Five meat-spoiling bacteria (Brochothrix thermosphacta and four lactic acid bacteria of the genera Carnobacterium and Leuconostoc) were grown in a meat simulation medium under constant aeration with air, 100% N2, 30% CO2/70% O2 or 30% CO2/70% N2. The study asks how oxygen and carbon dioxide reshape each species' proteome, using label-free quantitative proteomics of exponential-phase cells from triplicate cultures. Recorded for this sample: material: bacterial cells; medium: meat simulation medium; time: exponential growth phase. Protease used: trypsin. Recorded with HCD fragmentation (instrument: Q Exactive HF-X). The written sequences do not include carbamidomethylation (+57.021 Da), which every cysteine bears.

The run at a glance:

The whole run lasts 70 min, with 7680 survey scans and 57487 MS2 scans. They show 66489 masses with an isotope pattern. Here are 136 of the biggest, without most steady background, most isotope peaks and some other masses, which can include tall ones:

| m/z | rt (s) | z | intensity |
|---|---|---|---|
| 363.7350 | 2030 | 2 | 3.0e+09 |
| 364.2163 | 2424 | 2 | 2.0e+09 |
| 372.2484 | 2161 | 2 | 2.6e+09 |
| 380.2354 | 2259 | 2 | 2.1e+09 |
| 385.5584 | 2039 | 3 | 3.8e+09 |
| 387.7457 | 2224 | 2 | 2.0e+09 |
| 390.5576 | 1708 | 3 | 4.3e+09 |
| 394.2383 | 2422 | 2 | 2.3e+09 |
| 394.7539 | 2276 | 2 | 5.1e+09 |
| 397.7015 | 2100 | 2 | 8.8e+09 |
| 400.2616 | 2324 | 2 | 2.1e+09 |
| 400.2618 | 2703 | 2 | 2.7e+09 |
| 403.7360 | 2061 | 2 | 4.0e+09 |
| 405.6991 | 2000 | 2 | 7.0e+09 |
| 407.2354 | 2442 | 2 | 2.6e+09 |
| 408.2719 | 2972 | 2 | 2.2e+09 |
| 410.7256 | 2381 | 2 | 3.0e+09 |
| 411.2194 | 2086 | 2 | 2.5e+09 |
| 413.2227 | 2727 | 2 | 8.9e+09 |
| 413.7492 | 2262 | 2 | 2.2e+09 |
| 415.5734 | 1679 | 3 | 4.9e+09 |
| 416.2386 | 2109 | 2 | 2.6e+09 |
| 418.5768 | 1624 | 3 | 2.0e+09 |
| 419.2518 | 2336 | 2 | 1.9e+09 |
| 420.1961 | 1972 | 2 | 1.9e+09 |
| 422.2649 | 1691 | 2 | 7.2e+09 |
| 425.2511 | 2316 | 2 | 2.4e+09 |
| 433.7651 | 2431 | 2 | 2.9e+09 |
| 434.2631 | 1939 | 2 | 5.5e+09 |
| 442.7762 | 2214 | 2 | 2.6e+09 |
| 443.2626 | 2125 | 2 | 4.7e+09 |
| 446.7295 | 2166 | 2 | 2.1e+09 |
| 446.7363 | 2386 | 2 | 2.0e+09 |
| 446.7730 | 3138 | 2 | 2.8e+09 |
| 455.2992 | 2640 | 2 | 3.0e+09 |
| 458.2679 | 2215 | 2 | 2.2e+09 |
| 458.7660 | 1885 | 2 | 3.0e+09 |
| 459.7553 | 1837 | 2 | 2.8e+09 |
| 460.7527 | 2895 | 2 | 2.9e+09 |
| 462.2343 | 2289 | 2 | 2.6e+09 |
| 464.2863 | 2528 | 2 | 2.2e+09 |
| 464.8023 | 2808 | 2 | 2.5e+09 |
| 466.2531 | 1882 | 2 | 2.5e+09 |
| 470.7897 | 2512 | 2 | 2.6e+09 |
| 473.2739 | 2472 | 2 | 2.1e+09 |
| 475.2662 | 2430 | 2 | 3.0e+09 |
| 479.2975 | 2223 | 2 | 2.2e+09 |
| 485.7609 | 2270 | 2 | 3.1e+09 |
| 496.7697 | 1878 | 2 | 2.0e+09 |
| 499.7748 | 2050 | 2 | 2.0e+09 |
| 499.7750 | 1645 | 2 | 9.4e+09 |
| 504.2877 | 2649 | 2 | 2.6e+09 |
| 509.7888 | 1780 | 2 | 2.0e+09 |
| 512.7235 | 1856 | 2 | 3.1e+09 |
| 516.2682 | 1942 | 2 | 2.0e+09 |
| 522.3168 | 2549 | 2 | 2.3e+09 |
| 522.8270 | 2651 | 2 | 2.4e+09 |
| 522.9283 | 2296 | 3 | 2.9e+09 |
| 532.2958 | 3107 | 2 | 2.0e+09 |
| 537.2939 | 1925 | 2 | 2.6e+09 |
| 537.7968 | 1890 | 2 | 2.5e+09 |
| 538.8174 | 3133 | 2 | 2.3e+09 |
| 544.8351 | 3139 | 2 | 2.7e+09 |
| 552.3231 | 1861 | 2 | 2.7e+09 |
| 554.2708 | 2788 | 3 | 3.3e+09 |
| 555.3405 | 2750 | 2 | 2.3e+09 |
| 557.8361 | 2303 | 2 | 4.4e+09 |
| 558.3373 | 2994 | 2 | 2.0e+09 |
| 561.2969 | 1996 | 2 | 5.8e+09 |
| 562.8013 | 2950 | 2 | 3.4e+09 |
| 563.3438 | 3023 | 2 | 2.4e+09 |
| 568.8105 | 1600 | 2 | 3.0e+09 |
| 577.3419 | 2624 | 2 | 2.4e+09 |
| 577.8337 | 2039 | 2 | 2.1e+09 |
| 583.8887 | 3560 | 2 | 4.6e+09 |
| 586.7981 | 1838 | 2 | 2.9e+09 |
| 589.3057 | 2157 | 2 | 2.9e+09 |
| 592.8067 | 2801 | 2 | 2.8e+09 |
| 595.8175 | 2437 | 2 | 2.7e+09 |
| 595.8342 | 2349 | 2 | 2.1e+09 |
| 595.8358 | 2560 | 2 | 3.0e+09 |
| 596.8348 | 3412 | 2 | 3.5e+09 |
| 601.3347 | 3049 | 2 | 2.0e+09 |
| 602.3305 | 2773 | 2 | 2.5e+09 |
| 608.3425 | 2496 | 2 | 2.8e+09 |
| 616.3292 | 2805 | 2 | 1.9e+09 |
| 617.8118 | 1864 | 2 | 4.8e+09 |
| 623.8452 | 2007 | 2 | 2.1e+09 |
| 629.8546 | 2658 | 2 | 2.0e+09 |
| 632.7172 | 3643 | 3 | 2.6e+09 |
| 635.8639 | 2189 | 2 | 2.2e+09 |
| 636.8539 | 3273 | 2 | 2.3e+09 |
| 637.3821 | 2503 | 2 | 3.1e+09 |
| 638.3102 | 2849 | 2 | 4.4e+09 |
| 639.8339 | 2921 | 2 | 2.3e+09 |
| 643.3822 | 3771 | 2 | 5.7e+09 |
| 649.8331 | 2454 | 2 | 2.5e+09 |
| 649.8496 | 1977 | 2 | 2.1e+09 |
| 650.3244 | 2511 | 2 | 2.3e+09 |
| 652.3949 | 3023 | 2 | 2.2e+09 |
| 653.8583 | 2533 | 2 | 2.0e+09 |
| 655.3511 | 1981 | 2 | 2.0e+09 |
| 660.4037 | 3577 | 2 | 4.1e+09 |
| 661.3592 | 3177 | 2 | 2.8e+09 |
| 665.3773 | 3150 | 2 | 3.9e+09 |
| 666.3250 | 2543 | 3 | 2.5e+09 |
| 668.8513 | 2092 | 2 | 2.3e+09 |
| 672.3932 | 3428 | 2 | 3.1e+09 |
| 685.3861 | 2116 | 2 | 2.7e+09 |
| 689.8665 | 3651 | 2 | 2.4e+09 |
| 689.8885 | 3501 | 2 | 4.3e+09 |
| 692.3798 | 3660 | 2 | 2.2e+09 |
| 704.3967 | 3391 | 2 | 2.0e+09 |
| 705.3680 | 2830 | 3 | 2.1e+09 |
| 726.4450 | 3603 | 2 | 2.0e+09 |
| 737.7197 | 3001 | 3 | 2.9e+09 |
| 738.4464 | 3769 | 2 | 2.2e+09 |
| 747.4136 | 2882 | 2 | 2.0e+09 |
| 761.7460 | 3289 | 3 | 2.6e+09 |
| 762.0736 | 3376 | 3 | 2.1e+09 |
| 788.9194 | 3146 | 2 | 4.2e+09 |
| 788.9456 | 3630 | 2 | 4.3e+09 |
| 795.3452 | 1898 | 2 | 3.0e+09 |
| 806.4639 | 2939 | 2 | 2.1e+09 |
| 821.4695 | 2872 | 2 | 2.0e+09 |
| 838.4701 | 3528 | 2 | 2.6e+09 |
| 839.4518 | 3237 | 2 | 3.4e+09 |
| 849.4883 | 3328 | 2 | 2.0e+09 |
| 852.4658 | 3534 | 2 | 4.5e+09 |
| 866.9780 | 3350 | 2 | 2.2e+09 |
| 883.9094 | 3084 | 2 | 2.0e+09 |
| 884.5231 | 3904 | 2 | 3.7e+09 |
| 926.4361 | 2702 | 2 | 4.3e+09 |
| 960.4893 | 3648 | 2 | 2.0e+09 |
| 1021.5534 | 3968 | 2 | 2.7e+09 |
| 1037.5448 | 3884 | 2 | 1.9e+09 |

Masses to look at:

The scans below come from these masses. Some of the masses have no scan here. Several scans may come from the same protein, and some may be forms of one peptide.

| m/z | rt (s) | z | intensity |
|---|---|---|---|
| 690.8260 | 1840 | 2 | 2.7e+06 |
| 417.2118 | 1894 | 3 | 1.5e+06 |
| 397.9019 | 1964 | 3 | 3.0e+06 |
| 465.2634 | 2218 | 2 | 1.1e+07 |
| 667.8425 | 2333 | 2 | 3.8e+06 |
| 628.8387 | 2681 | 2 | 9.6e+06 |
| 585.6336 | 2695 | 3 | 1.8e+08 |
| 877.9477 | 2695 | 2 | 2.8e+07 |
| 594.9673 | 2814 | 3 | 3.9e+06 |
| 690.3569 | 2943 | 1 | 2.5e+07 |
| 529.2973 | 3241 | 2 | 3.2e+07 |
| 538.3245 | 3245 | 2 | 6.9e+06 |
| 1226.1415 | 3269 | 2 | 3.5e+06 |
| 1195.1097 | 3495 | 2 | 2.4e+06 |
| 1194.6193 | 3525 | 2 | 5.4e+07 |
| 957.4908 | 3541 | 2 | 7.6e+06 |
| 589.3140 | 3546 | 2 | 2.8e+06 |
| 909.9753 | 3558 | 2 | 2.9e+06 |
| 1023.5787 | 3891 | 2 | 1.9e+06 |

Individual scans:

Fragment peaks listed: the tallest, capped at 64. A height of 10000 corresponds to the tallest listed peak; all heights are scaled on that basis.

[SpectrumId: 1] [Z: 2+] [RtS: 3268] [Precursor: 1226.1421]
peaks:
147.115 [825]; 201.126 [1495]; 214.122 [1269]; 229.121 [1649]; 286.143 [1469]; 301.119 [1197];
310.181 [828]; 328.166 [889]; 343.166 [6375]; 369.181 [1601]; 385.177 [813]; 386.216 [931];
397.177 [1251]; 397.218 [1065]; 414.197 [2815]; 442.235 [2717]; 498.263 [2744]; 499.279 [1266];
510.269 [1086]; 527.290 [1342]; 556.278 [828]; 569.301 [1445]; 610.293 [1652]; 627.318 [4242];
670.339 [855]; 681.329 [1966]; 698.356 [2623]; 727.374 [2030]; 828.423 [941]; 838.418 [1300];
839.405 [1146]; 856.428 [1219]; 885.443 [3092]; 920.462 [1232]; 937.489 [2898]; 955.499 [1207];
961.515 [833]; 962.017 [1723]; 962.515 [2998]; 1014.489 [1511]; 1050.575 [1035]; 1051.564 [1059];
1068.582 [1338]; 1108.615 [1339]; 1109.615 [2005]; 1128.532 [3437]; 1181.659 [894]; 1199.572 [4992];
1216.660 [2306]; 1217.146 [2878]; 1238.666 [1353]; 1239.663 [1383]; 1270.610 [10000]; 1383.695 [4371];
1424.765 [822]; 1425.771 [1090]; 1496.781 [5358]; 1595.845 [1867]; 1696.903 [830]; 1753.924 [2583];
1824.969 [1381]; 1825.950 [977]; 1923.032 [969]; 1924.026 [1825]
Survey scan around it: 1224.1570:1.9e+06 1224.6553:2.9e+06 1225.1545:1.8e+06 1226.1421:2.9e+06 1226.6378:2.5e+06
Suggested sequence: DINVNAAGTVLIAANEGTGTATSYK [99%]
Source protein: 6-phosphogluconolactonase (CNY62_03830, A0A1D2L2R4)
Peak labels: y(1) +K (147.12), y(2) +Y (310.18), y(3) +S (397.22), y(4) +T (498.26), y(5) +A (569.30), y(7) +GT (727.37), y(8) +T (828.42), y(9) +G (885.44), y(10) +E (1014.49), y(11) +N (1128.53), y(12) +A (1199.57), y(13) +A (1270.61), y(14) +I (1383.70), y(15) +L (1496.78), y(16) +V (1595.85), y(17) +T (1696.90), y(18) +G (1753.92), y(19) +A (1824.97), b(2) +DI (229.12), b(3) +N (343.17), b(4) +V (442.24), b(5) +N (556.28), b(6) +A (627.32), b(7) +A (698.36), b(9) +GT (856.43), b(10) +V (955.50), b(11) +L (1068.58), b(12) +I (1181.66), b(6)-NH3 (610.29), b(7)-NH3 (681.33), b(9)-H2O (838.42), b(9)-NH3 (839.41), b(10)-H2O (937.49), b(11)-H2O (1050.58), b(11)-NH3 (1051.56), a(2) (201.13), NV internal (214.12), NEG internal (301.12), NVN internal (328.17)

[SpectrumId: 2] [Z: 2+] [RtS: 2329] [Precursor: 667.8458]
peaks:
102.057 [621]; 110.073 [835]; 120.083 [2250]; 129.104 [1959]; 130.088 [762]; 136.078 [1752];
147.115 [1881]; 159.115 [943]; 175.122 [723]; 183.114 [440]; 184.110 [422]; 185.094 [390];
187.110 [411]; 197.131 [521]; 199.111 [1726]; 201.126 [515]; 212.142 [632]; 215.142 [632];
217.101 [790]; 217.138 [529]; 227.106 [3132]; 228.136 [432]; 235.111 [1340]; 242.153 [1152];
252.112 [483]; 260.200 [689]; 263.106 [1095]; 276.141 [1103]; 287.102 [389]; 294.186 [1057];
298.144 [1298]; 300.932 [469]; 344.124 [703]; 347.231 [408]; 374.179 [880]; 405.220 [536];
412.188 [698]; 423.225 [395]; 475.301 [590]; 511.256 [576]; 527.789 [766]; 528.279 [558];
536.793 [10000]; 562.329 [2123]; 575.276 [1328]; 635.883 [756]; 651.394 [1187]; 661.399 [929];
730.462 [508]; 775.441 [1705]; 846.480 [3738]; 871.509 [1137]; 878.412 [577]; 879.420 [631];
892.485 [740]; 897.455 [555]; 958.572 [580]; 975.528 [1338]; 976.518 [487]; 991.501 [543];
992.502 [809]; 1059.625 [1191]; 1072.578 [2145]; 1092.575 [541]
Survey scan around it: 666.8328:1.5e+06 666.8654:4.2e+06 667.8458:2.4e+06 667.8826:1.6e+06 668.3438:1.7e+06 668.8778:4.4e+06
Suggested sequence: FDPEANVSGATVK [99%]
Source protein: DUF3828 domain-containing protein (CNY62_08060, A0A1D2LEN1)
Peak labels: y(1) +K (147.12), y(3) +TV (347.23), y(6) +SGA (562.33), y(7) +V (661.40), y(8) +N (775.44), y(9) +A (846.48), y(10) +E (975.53), y(11) +P (1072.58), y(11)^2 (536.79), b(2) +FD (263.11), y(1)-H2O (129.10), y(1)-NH3 (130.09), y(11)-H2O^2 (527.79), y(11)-NH3^2 (528.28), a(2) (235.11), VS-CO internal (159.12), TV-H2O internal (183.11), VS internal (187.11), PE-CO internal (199.11), TV internal (201.13), PE internal (227.11), PEA internal (298.14), PEAN internal (412.19), PEANV internal (511.26), imm E (102.06), imm F (120.08)

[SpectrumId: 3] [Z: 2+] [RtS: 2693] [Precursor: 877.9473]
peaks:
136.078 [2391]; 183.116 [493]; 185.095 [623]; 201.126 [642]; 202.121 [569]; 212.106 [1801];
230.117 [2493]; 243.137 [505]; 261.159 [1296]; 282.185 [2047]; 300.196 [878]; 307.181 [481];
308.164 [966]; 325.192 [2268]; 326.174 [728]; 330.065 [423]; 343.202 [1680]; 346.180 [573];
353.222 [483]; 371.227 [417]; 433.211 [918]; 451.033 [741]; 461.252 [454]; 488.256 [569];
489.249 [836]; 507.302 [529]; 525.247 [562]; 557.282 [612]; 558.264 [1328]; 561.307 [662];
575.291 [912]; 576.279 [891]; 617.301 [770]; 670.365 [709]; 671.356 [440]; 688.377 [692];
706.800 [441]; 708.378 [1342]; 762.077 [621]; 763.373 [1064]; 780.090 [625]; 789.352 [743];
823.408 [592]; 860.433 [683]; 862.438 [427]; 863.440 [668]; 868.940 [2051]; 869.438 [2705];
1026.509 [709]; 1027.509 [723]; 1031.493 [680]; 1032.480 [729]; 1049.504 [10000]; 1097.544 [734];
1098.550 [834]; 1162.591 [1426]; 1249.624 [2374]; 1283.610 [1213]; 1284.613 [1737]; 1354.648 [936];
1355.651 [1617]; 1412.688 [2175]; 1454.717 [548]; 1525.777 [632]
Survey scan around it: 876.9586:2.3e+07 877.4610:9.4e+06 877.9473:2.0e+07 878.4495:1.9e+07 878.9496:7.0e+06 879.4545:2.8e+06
Suggested sequence: QTIYSLPEDFKGDNK [99%]
Source protein: 6-phosphogluconolactonase (CNY62_03830, A0A1D2L2R4)
Peak labels: y(2) +NK (261.16), y(4) +GD (433.21), y(5) +K (561.31), y(6) +F (708.38), y(7) +D (823.41), y(9) +PE (1049.50), y(10) +L (1162.59), y(11) +S (1249.62), y(12) +Y (1412.69), y(13) +I (1525.78), b(2) +QT (230.12), b(3) +I (343.20), y(9)-H2O (1031.49), y(9)-NH3 (1032.48), b(2)-H2O (212.11), b(3)-H2O (325.19), b(3)-NH3 (326.17), b(4)-H2O (488.26), b(5)-H2O (575.29), b(5)-NH3 (576.28), b(6)-H2O (688.38), a(2) (202.12), prec-H2O^2 (868.94), prec-NH3^2 (869.44), SL-H2O internal (183.12), SL internal (201.13), PEDFK internal (617.30), imm Y (136.08)

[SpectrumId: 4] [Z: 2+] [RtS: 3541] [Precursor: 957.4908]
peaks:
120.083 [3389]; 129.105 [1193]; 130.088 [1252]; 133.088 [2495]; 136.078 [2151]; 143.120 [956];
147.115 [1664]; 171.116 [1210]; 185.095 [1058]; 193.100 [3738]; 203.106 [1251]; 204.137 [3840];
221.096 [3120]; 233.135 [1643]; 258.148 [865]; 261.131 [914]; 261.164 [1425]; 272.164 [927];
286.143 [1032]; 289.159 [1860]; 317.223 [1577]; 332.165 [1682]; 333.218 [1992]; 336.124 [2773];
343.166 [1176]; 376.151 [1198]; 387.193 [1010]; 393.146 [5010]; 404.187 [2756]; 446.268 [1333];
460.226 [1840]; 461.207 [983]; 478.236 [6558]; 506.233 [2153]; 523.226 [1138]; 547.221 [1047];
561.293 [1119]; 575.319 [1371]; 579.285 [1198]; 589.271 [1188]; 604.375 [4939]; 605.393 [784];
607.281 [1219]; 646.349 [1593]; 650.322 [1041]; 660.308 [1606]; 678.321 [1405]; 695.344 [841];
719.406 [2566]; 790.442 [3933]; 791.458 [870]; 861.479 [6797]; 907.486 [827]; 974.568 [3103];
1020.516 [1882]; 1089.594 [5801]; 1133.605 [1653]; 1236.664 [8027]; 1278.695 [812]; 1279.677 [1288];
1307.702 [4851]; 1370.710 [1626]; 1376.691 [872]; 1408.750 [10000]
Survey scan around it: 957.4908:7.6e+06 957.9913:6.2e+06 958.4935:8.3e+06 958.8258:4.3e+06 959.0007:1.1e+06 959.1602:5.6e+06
Suggested sequence: GYDGITAFDIAADGTLSVK [99%]
Source protein: 6-phosphogluconolactonase (CNY62_03830, A0A1D2L2R4)
Peak labels: y(1) +K (147.12), y(3) +SV (333.22), y(6) +GTL (604.38), y(7) +D (719.41), y(8) +A (790.44), y(9) +A (861.48), y(10) +I (974.57), y(11) +D (1089.59), y(12) +F (1236.66), y(13) +A (1307.70), y(14) +T (1408.75), b(2) +GY (221.10), b(3) +D (336.12), b(4) +G (393.15), b(5) +I (506.23), b(6) +T (607.28), b(7) +A (678.32), y(1)-H2O (129.11), y(1)-NH3 (130.09), b(6)-H2O (589.27), b(7)-H2O (660.31), a(2) (193.10), a(5) (478.24), a(6) (579.29), a(7) (650.32), GI-CO internal (143.12), GI internal (171.12), GIT internal (272.16), DGI internal (286.14), DGIT internal (387.19), imm F (120.08), imm Y (136.08)
Apparently also in the isolation window: TTFSTNELNM(ox)LAEEIGK, 2+, precursor 957.47. Ions: b(2) (203.11), y(2) (204.14), y(3) (317.22), y(4) (446.27), y(6) (646.35), y(9) (1020.52), y(10) (1133.61), y(12) (1376.69)

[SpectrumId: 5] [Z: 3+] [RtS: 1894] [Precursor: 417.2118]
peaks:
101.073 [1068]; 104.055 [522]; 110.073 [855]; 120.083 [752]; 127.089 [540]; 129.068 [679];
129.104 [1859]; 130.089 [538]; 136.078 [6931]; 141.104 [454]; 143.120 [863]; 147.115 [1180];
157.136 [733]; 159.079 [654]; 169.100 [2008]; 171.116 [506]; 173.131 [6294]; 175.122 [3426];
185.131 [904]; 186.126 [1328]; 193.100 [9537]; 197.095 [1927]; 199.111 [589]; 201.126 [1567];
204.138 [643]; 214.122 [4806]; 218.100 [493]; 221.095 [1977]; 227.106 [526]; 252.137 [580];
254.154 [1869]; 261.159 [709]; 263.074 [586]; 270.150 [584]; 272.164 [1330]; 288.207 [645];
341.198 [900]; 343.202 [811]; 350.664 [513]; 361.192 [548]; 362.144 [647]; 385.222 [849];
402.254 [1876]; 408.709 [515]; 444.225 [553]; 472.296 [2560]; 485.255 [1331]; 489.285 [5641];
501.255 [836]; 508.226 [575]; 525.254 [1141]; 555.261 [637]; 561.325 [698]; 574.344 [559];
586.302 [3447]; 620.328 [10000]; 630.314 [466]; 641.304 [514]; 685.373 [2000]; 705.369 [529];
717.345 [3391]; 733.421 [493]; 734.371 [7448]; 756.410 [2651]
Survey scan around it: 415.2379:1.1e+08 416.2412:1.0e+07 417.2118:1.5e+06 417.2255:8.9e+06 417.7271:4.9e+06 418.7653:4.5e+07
Suggested sequence: not identified

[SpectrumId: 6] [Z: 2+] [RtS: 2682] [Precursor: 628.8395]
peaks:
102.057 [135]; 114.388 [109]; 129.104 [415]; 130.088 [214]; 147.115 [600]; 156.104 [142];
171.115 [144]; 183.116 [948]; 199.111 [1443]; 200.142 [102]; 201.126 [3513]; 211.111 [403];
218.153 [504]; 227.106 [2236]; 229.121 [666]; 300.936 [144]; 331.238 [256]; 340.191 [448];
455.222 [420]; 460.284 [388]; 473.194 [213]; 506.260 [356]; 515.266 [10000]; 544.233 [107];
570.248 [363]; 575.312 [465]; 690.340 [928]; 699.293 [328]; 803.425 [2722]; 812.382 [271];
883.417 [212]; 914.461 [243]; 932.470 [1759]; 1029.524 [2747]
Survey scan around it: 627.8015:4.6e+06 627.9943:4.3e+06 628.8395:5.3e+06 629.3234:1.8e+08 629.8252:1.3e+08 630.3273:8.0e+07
Suggested sequence: PTNSYLYSIAK [50%]
Source protein: 6-phosphogluconolactonase (CNY62_03830, A0A1D2L2R4), if the peptide is right
Peak labels: y(1) +K (147.12), y(2) +A (218.15), y(3) +I (331.24), b(2) +PT (199.11), y(1)-NH3 (130.09), y(2)-NH3 (201.13), a(2) (171.12)

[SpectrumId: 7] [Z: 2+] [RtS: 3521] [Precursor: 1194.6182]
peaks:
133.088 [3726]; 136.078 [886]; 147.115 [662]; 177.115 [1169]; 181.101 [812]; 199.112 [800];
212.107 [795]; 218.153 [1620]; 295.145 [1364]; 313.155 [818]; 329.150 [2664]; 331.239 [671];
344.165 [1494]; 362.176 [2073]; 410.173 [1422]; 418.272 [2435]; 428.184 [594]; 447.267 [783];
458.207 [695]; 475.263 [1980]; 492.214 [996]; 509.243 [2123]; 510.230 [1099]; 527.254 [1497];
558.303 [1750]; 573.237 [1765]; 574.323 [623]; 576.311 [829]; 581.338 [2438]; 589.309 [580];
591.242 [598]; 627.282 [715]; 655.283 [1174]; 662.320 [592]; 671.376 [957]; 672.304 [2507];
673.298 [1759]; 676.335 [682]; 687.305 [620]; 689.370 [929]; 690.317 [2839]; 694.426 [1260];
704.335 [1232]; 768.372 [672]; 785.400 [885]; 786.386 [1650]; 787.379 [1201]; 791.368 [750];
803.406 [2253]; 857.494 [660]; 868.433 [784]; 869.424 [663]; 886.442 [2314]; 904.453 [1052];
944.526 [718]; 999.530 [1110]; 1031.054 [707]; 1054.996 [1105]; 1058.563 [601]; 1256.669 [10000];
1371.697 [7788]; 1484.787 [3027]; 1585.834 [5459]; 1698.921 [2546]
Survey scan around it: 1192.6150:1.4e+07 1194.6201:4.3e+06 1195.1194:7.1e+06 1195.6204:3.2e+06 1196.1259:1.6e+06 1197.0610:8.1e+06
Suggested sequence: VDNPTYLTIDPTNSYLYSIAK [99%]
Source protein: 6-phosphogluconolactonase (CNY62_03830, A0A1D2L2R4)
Peak labels: y(1) +K (147.12), y(2) +A (218.15), y(3) +I (331.24), y(4) +S (418.27), y(5) +Y (581.34), y(6) +L (694.43), y(7) +Y (857.49), y(8) +S (944.53), y(9) +N (1058.56), y(11) +PT (1256.67), y(12) +D (1371.70), y(13) +I (1484.79), y(14) +T (1585.83), y(15) +L (1698.92), b(3) +VDN (329.15), b(5) +PT (527.25), b(6) +Y (690.32), b(7) +L (803.41), b(8) +T (904.45), b(5)-H2O (509.24), b(5)-NH3 (510.23), b(6)-H2O (672.30), b(6)-NH3 (673.30), b(7)-H2O (785.40), b(7)-NH3 (786.39), b(8)-H2O (886.44), b(9)-H2O (999.53), a(6) (662.32), PT-H2O internal (181.10), PT internal (199.11), NP internal (212.11), NPT-H2O internal (295.15), NPT internal (313.16), PTY-H2O internal (344.17), PTY internal (362.18), DNPT internal (428.18), PTYL internal (475.26), PTYLT internal (576.31), PTNSYL internal (676.34), imm Y (136.08)

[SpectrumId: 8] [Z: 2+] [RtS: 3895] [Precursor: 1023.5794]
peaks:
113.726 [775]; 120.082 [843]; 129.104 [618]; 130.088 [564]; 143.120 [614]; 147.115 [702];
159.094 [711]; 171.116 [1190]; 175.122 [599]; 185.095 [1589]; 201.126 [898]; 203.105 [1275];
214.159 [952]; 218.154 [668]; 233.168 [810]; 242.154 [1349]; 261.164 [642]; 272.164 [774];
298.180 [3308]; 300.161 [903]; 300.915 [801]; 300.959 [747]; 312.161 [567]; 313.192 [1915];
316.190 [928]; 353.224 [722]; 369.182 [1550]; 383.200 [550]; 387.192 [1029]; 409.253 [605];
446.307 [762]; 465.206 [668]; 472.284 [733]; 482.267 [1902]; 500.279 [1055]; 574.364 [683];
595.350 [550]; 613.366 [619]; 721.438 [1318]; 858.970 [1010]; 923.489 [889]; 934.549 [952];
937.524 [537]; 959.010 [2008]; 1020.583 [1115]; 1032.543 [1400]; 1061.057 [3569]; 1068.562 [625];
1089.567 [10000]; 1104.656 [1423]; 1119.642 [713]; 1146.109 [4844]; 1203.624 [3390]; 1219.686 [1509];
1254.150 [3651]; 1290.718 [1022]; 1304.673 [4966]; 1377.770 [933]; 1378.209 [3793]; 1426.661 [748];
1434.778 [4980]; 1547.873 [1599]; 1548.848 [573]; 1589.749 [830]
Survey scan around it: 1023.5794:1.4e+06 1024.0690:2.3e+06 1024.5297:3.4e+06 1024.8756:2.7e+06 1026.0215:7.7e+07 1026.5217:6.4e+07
Suggested sequence: QLAISDANLVAM(ox)QIMLVAK as its M+1 isotope [20%]; else QLAISDANLVAMQIM(ox)LVAK as its M+1 isotope [20%]
The peaks do not settle the modification site.
Source protein: Nitroreductase family protein (ydgI, A0A1D2KAH3), if the peptide is right
Peak labels, taking the likeliest candidate: y(1) +K (147.12), y(2) +A (218.15), y(9) (1020.58), y(10) +V (1119.64), b(2) +QL (242.15), b(3) +A (313.19), y(1)-H2O (129.10), y(1)-NH3 (130.09), y(2)-NH3 (201.13), b(4)-NH3 (409.25), a(2) (214.16)

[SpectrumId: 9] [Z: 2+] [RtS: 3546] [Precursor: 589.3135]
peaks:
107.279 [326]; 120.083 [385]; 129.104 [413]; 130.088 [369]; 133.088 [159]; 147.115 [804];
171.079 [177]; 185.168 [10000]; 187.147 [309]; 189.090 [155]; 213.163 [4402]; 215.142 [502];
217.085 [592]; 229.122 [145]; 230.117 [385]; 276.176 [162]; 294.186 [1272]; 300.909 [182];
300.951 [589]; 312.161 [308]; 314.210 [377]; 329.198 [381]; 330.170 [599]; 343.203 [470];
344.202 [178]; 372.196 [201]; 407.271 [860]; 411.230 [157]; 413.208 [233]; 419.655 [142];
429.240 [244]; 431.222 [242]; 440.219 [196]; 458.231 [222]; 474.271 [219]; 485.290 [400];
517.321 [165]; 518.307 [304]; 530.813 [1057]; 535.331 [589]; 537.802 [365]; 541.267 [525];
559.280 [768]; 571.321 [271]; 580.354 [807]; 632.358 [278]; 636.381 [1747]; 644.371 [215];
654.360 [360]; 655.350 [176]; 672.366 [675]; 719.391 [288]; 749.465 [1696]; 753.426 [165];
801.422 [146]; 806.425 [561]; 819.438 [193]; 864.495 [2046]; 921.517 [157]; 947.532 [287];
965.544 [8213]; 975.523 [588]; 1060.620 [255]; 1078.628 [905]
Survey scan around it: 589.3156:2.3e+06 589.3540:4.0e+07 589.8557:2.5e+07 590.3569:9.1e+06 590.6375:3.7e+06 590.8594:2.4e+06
Suggested sequence: (pyro)-QFISSFGVGPR [90%]
Source protein: 6-phosphogluconolactonase (CNY62_03830, A0A1D2L2R4)
Peak labels: y(3) +GPR (329.20), y(5) +GV (485.29), y(6) +F (632.36), y(7) +S (719.39), y(8) +S (806.43), b(3) +(pyro)-QFI (372.20), a(3) (344.20), imm F (120.08)
Apparently also in the isolation window: VLTDLTQIFK, 2+, precursor 589.35. Ions: y(1) (147.12), b(2) (213.16), y(2) (294.19), b(3) (314.21), y(3) (407.27), b(4) (429.24), y(4) (535.33), y(5) (636.38), y(6) (749.47), y(7) (864.50), y(8) (965.54), y(9) (1078.63)

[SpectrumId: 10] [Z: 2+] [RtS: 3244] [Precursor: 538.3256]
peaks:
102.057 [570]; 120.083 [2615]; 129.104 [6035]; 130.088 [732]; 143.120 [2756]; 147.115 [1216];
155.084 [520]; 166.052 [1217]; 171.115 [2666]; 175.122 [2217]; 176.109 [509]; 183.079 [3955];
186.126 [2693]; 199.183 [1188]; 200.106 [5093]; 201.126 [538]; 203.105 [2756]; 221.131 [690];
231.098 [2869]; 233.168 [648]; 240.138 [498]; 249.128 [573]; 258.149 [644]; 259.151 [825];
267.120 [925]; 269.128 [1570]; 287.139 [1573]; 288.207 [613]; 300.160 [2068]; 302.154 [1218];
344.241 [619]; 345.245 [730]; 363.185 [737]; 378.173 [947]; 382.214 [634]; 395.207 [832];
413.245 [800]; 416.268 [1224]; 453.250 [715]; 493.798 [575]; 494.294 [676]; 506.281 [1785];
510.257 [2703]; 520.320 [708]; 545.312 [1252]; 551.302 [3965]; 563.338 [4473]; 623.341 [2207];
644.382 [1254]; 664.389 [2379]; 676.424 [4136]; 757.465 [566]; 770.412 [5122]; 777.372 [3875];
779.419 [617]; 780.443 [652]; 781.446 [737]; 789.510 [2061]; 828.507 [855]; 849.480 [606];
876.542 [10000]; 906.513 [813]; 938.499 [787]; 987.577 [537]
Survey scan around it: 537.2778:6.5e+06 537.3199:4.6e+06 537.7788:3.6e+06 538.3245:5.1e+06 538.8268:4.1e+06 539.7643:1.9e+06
Suggested sequence: AQSLLFQLR [99%]
Source protein: DUF3828 domain-containing protein (CNY62_08060, A0A1D2LEN1)
Peak labels: y(1) +R (175.12), y(2) +L (288.21), y(3) +Q (416.27), y(4) +F (563.34), y(5) +L (676.42), y(6) +L (789.51), y(7) +S (876.54), b(2) +AQ (200.11), b(3) +S (287.14), y(8)-NH3 (987.58), y(8)-H2O^2 (493.80), y(8)-NH3^2 (494.29), b(2)-NH3 (183.08), b(3)-H2O (269.13), b(4)-H2O (382.21), SL internal (201.13), imm F (120.08)
Apparently also in the isolation window: FTALVVVGDR, 2+, precursor 538.82. Ions: b(2) (249.13), y(5) (545.31), y(6) (644.38), y(7) (757.47), y(8) (828.51)

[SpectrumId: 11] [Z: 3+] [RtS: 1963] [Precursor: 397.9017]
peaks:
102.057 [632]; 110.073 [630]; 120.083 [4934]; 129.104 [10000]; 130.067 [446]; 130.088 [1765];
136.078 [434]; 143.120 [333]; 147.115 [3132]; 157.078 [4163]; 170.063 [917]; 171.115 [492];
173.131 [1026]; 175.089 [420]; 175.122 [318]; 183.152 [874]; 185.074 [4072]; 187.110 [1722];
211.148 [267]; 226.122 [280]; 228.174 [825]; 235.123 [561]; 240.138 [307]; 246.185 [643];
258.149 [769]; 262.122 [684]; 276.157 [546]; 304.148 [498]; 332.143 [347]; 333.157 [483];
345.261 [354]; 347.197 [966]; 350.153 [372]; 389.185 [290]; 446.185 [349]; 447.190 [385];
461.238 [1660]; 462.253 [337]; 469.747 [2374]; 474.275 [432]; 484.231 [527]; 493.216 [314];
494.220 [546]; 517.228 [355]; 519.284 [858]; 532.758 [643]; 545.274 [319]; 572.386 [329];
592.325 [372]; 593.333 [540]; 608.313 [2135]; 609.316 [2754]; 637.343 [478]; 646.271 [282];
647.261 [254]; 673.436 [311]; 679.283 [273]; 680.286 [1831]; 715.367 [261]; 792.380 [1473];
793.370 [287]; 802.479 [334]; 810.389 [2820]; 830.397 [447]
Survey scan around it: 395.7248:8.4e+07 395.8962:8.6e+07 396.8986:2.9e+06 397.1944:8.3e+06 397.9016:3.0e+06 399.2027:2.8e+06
Suggested sequence: FNKETGGLVVK [99%]
Source protein: 6-phosphogluconolactonase (CNY62_03830, A0A1D2L2R4)
Peak labels: y(1) +K (147.12), y(2) +V (246.19), y(3)^2 +V (173.13), y(6) +GGL (572.39), y(7) +T (673.44), y(8) +E (802.48), b(2) +FN (262.12), y(1)-H2O (129.10), y(1)-NH3 (130.09), y(2)-H2O (228.17), imm E (102.06), imm F (120.08)

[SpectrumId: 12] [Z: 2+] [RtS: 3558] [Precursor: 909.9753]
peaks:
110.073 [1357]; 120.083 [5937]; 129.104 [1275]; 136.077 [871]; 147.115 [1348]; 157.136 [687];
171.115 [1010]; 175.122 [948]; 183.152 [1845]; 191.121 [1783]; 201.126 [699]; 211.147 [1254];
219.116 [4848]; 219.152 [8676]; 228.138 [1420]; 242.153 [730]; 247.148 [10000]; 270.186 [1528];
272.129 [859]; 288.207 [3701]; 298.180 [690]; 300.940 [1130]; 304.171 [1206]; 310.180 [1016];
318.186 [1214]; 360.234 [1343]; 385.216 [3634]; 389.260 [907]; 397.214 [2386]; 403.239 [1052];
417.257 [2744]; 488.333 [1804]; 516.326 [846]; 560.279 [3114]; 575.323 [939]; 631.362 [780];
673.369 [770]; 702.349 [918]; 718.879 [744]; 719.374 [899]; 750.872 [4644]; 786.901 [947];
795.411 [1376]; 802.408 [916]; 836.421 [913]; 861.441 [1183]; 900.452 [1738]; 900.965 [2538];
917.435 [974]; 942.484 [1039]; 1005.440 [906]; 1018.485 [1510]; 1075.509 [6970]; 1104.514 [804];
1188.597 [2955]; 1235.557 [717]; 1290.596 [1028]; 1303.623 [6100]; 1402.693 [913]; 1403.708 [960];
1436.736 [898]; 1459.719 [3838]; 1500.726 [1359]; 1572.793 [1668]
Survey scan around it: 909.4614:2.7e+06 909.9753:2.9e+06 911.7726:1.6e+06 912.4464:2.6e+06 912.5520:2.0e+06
Suggested sequence: FVLGVDLGTDEIYSYK [99%]
Source protein: 6-phosphogluconolactonase (CNY62_03830, A0A1D2L2R4)
Peak labels: y(1) +K (147.12), y(2) +Y (310.18), y(3) +S (397.21), y(4) +Y (560.28), y(5) +I (673.37), y(6) +E (802.41), y(7) +D (917.44), y(8) +T (1018.49), y(9) +G (1075.51), y(10) +L (1188.60), y(11) +D (1303.62), y(12) +V (1402.69), y(13) +G (1459.72), y(14) +L (1572.79), y(14)^2 (786.90), b(2) +FV (247.15), b(3) +L (360.23), b(4) +G (417.26), b(5) +V (516.33), b(6) +D (631.36), y(1)-H2O (129.10), a(2) (219.15), a(4) (389.26), a(5) (488.33), prec-H2O^2 (900.97), LG internal (171.12), VLG internal (270.19), GVD internal (272.13), LGVD internal (385.22), imm F (120.08), imm Y (136.08), y(12) isotope (1403.71)
Apparently also in the isolation window: AFVPLSNM(ox)FGYATDLR, 2+, precursor 909.46. Ions: y(1) (175.12), b(2) (219.12), y(2) (288.21), b(3) (318.19), y(5) (575.32), y(7) (795.41), y(8) (942.48), y(11) (1290.60), y(13) (1500.73)

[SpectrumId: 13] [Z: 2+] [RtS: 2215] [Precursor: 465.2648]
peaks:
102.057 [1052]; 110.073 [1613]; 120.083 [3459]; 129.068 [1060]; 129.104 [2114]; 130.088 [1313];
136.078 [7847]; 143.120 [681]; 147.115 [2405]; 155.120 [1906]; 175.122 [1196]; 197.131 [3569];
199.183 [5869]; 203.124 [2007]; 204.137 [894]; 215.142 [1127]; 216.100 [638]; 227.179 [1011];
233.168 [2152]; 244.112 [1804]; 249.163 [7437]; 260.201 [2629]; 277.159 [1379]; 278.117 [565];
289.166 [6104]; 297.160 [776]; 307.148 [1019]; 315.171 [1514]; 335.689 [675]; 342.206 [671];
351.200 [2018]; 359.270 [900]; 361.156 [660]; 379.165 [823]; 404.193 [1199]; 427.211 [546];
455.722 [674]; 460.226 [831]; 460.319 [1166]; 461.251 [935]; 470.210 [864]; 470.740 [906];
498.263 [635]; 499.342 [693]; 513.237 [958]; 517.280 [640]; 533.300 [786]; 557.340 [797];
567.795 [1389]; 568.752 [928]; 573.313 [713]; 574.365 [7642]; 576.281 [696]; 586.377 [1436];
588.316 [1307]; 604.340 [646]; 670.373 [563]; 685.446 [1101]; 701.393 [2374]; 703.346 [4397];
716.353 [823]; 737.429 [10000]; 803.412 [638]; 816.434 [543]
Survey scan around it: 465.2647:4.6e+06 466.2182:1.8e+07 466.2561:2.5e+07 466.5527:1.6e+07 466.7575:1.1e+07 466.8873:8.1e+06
Suggested sequence: LIDAIN(deam)NR [98%]
Source protein: Nitroreductase family protein (ydgI, A0A1D2KAH3)
Peak labels: y(1) +R (175.12), y(2) +N (289.17), y(3) +N(deam) (404.19), y(4) +I (517.28), y(5) +A (588.32), y(6) +D (703.35), y(7) +I (816.43), b(2) +LI (227.18), b(3) +D (342.21), a(2) (199.18)

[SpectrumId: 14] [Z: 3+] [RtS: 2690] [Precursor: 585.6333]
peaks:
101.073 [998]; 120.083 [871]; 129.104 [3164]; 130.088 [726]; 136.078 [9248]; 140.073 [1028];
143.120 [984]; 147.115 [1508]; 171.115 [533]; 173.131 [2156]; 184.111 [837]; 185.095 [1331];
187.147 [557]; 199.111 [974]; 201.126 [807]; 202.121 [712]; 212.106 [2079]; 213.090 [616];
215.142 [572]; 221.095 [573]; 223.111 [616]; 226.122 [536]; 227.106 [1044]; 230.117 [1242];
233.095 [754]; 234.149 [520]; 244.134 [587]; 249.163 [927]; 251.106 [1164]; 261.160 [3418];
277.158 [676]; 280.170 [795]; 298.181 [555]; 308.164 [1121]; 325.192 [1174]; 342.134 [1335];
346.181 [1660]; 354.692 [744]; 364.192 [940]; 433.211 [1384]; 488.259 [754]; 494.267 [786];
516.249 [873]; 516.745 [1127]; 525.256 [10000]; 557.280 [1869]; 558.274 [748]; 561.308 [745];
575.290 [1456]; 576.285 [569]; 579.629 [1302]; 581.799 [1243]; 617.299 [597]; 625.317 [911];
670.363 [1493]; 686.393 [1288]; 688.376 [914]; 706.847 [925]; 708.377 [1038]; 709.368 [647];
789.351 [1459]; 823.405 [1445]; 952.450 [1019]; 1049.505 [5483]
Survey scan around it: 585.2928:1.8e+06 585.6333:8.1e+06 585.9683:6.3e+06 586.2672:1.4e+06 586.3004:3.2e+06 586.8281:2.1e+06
The same neutral mass as scan 3, at another charge and at about the same time. Shared peaks include scan 3's b(2), y(2), y(4), y(5), y(6), y(7) and y(9).
Suggested sequence: QTIYSLPEDFKGDNK [99%]
Source protein: 6-phosphogluconolactonase (CNY62_03830, A0A1D2L2R4)
Peak labels: y(1) +K (147.12), y(2) +N (261.16), y(4) +GD (433.21), y(5) +K (561.31), y(6) +F (708.38), y(6)^2 (354.69), y(7) +D (823.41), y(8) +E (952.45), y(9) +P (1049.51), y(9)^2 (525.26), y(10)^2 +L (581.80), y(11)^2 +S (625.32), y(12)^2 +Y (706.85), b(2) +QT (230.12), y(1)-H2O (129.10), y(1)-NH3 (130.09), y(2)-NH3 (244.13), y(6)-NH3^2 (346.18), y(9)-H2O^2 (516.25), y(9)-NH3^2 (516.75), b(2)-H2O (212.11), b(2)-NH3 (213.09), b(3)-H2O (325.19), b(4)-H2O (488.26), b(5)-H2O (575.29), b(6)-H2O (688.38), a(1) (101.07), a(2) (202.12), prec-H2O^3 (579.63), SL-CO internal (173.13), TI-CO internal (187.15), PE-CO internal (199.11), SL internal (201.13), TI internal (215.14), YS-CO internal (223.11), PE internal (227.11), YS-H2O internal (233.10), IY-CO internal (249.16), YS internal (251.11), IY internal (277.16), SLP-H2O internal (280.17), SLP internal (298.18), PED internal (342.13), IYS internal (364.19), PEDFK internal (617.30), imm F (120.08), imm Y (136.08)

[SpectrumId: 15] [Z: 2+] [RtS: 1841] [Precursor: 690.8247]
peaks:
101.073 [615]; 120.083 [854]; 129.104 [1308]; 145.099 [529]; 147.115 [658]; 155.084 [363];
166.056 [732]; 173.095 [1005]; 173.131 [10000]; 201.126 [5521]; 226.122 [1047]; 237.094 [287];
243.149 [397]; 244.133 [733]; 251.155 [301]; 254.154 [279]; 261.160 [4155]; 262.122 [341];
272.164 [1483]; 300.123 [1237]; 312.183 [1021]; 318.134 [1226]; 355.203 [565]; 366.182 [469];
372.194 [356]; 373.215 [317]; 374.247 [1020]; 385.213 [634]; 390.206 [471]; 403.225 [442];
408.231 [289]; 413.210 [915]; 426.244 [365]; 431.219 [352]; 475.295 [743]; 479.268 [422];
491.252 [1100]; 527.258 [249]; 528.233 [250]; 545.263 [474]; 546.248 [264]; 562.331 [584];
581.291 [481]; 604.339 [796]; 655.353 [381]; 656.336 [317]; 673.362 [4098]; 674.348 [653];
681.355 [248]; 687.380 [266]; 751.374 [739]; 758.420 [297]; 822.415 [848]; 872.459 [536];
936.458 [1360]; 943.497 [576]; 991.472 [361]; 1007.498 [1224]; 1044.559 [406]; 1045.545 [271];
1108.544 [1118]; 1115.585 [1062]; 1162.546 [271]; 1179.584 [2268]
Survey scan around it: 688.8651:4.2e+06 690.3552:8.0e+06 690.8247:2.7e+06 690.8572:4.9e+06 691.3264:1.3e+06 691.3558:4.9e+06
Suggested sequence: no confident match

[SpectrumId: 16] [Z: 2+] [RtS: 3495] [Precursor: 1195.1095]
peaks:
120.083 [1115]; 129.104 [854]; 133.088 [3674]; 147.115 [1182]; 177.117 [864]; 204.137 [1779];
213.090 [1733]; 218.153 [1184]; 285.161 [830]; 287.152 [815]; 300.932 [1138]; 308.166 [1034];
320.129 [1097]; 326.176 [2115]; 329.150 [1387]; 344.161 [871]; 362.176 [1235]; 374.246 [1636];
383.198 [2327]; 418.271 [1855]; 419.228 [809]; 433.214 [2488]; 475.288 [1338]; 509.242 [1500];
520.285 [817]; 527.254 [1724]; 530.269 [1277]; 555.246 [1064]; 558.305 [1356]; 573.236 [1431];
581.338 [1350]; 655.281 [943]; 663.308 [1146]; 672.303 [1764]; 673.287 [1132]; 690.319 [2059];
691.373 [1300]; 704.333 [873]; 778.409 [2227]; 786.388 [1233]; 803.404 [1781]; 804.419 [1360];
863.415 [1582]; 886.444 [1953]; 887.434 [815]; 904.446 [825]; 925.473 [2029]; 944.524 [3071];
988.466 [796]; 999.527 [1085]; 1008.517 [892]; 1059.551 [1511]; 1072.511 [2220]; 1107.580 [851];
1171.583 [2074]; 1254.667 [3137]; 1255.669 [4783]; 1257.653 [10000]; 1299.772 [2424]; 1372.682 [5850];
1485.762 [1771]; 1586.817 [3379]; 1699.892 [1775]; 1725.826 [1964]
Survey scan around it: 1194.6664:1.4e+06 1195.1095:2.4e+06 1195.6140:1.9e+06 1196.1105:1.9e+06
Relative to scan 7, this peptide measures about 0.98 Da heavier. The peaks in common include scan 7's b(6), b(7), b(8), y(1), y(2), y(4), y(5) and y(8). Moved by the same mass: scan 7's y(9) to 1059.55, y(11) to 1257.65, y(12) to 1372.68, y(13) to 1485.76, y(14) to 1586.82.
Suggested sequence: VDNPTYLTIDPTN(deam)SYLYSIAK [99%]
Source protein: 6-phosphogluconolactonase (CNY62_03830, A0A1D2L2R4)
Peak labels: y(1) +K (147.12), y(2) +A (218.15), y(4) +SI (418.27), y(5) +Y (581.34), y(8) +SYL (944.52), y(9) +N(deam) (1059.55), y(11) +PT (1257.65), y(12) +D (1372.68), y(13) +I (1485.76), y(14) +T (1586.82), y(15) +L (1699.89), b(3) +VDN (329.15), b(5) +PT (527.25), b(6) +Y (690.32), b(7) +L (803.40), b(8) +T (904.45), y(1)-H2O (129.10), b(5)-H2O (509.24), b(6)-H2O (672.30), b(6)-NH3 (673.29), b(8)-H2O (886.44), b(8)-NH3 (887.43), b(9)-H2O (999.53), DP internal (213.09), IDP internal (326.18), PTY internal (362.18)

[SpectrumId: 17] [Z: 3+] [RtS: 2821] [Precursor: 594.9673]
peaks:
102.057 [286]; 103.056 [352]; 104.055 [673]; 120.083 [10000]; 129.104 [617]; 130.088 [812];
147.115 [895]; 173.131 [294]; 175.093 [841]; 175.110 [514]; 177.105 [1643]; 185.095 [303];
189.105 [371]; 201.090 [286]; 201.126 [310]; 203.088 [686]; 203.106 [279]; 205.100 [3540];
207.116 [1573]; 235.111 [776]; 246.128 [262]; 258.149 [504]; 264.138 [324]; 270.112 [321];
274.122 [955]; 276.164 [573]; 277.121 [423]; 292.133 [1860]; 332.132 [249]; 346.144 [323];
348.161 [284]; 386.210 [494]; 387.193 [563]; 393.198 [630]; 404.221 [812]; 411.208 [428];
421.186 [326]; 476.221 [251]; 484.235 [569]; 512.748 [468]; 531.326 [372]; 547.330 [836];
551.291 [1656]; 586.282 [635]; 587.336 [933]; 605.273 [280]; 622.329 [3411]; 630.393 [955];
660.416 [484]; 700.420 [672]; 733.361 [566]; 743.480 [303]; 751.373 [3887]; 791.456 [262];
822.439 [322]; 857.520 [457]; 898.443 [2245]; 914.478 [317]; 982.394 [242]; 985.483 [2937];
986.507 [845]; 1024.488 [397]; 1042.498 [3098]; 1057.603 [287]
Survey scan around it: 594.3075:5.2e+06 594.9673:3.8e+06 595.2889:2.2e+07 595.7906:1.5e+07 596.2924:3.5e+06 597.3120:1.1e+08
Suggested sequence: ISKEEM(ox)EEMLSLATR [85%]; else ISKEEMEEM(ox)LSLATR [5%]
The peaks do not settle the modification site.
Source protein: Nitroreductase family protein (ydgI, A0A1D2KAH3)
Peak labels, taking the likeliest candidate: y(2) +TR (276.16), y(5) +SLA (547.33), y(6) +L (660.42), y(7) +M (791.46), b(2) +IS (201.13), a(2) (173.13), imm E (102.06), imm M (104.06)
Apparently also in the isolation window: FGSFEAFQEK, 2+, precursor 595.29. Ions: y(1) (147.12), b(2) (205.10), b(3) (292.13), y(3) (404.22), y(4) (551.29), y(5) (622.33), y(6) (751.37), y(7) (898.44), y(8) (985.48), y(9) (1042.50)

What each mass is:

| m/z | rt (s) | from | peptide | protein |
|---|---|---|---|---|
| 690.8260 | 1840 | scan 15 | unknown | - |
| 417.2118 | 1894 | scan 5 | unknown | - |
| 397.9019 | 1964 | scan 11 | FNKETGGLVVK | 6-phosphogluconolactonase (A0A1D2L2R4) |
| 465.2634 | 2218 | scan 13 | LIDAIN(deam)NR | ydgI |
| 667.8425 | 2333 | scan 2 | FDPEANVSGATVK | DUF3828 domain-containing protein (A0A1D2LEN1) |
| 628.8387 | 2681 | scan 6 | PTNSYLYSIAK (only a guess) | 6-phosphogluconolactonase (A0A1D2L2R4), if the peptide is right |
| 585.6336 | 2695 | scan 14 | QTIYSLPEDFKGDNK | 6-phosphogluconolactonase (A0A1D2L2R4) |
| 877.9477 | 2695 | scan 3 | QTIYSLPEDFKGDNK | 6-phosphogluconolactonase (A0A1D2L2R4) |
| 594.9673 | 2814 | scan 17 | ISKEEM(ox)EEMLSLATR (site uncertain) | ydgI |
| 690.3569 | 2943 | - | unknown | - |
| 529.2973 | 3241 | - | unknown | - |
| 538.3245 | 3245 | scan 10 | AQSLLFQLR | DUF3828 domain-containing protein (A0A1D2LEN1) |
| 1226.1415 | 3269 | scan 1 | DINVNAAGTVLIAANEGTGTATSYK | 6-phosphogluconolactonase (A0A1D2L2R4) |
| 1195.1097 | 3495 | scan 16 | VDNPTYLTIDPTN(deam)SYLYSIAK | 6-phosphogluconolactonase (A0A1D2L2R4) |
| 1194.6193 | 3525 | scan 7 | VDNPTYLTIDPTNSYLYSIAK | 6-phosphogluconolactonase (A0A1D2L2R4) |
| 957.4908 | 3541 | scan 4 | GYDGITAFDIAADGTLSVK | 6-phosphogluconolactonase (A0A1D2L2R4) |
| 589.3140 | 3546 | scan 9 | (pyro)-QFISSFGVGPR | 6-phosphogluconolactonase (A0A1D2L2R4) |
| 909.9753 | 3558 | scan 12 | FVLGVDLGTDEIYSYK | 6-phosphogluconolactonase (A0A1D2L2R4) |
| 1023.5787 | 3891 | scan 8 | QLAISDANLVAM(ox)QIMLVAK as its M+1 isotope (only a guess) | ydgI, if the peptide is right |

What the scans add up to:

- Scans 1, 3, 4, 7, 9, 11, 12, 14 and 16: 7 peptides of 6-phosphogluconolactonase (CNY62_03830, A0A1D2L2R4). These scans cover residues 40-60, 159-174, 221-246 and 265-319 of its 349 residues. Scan 6 may belong here too.
- Scans 2 and 10: 2 peptides of DUF3828 domain-containing protein (CNY62_08060, A0A1D2LEN1). These scans cover residues 126-147 of its 163 residues.
- Scans 13 and 17: 2 peptides of Nitroreductase family protein (ydgI, A0A1D2KAH3). These scans cover residues 7-14 and 26-40 of its 218 residues. Scan 8 may belong here too.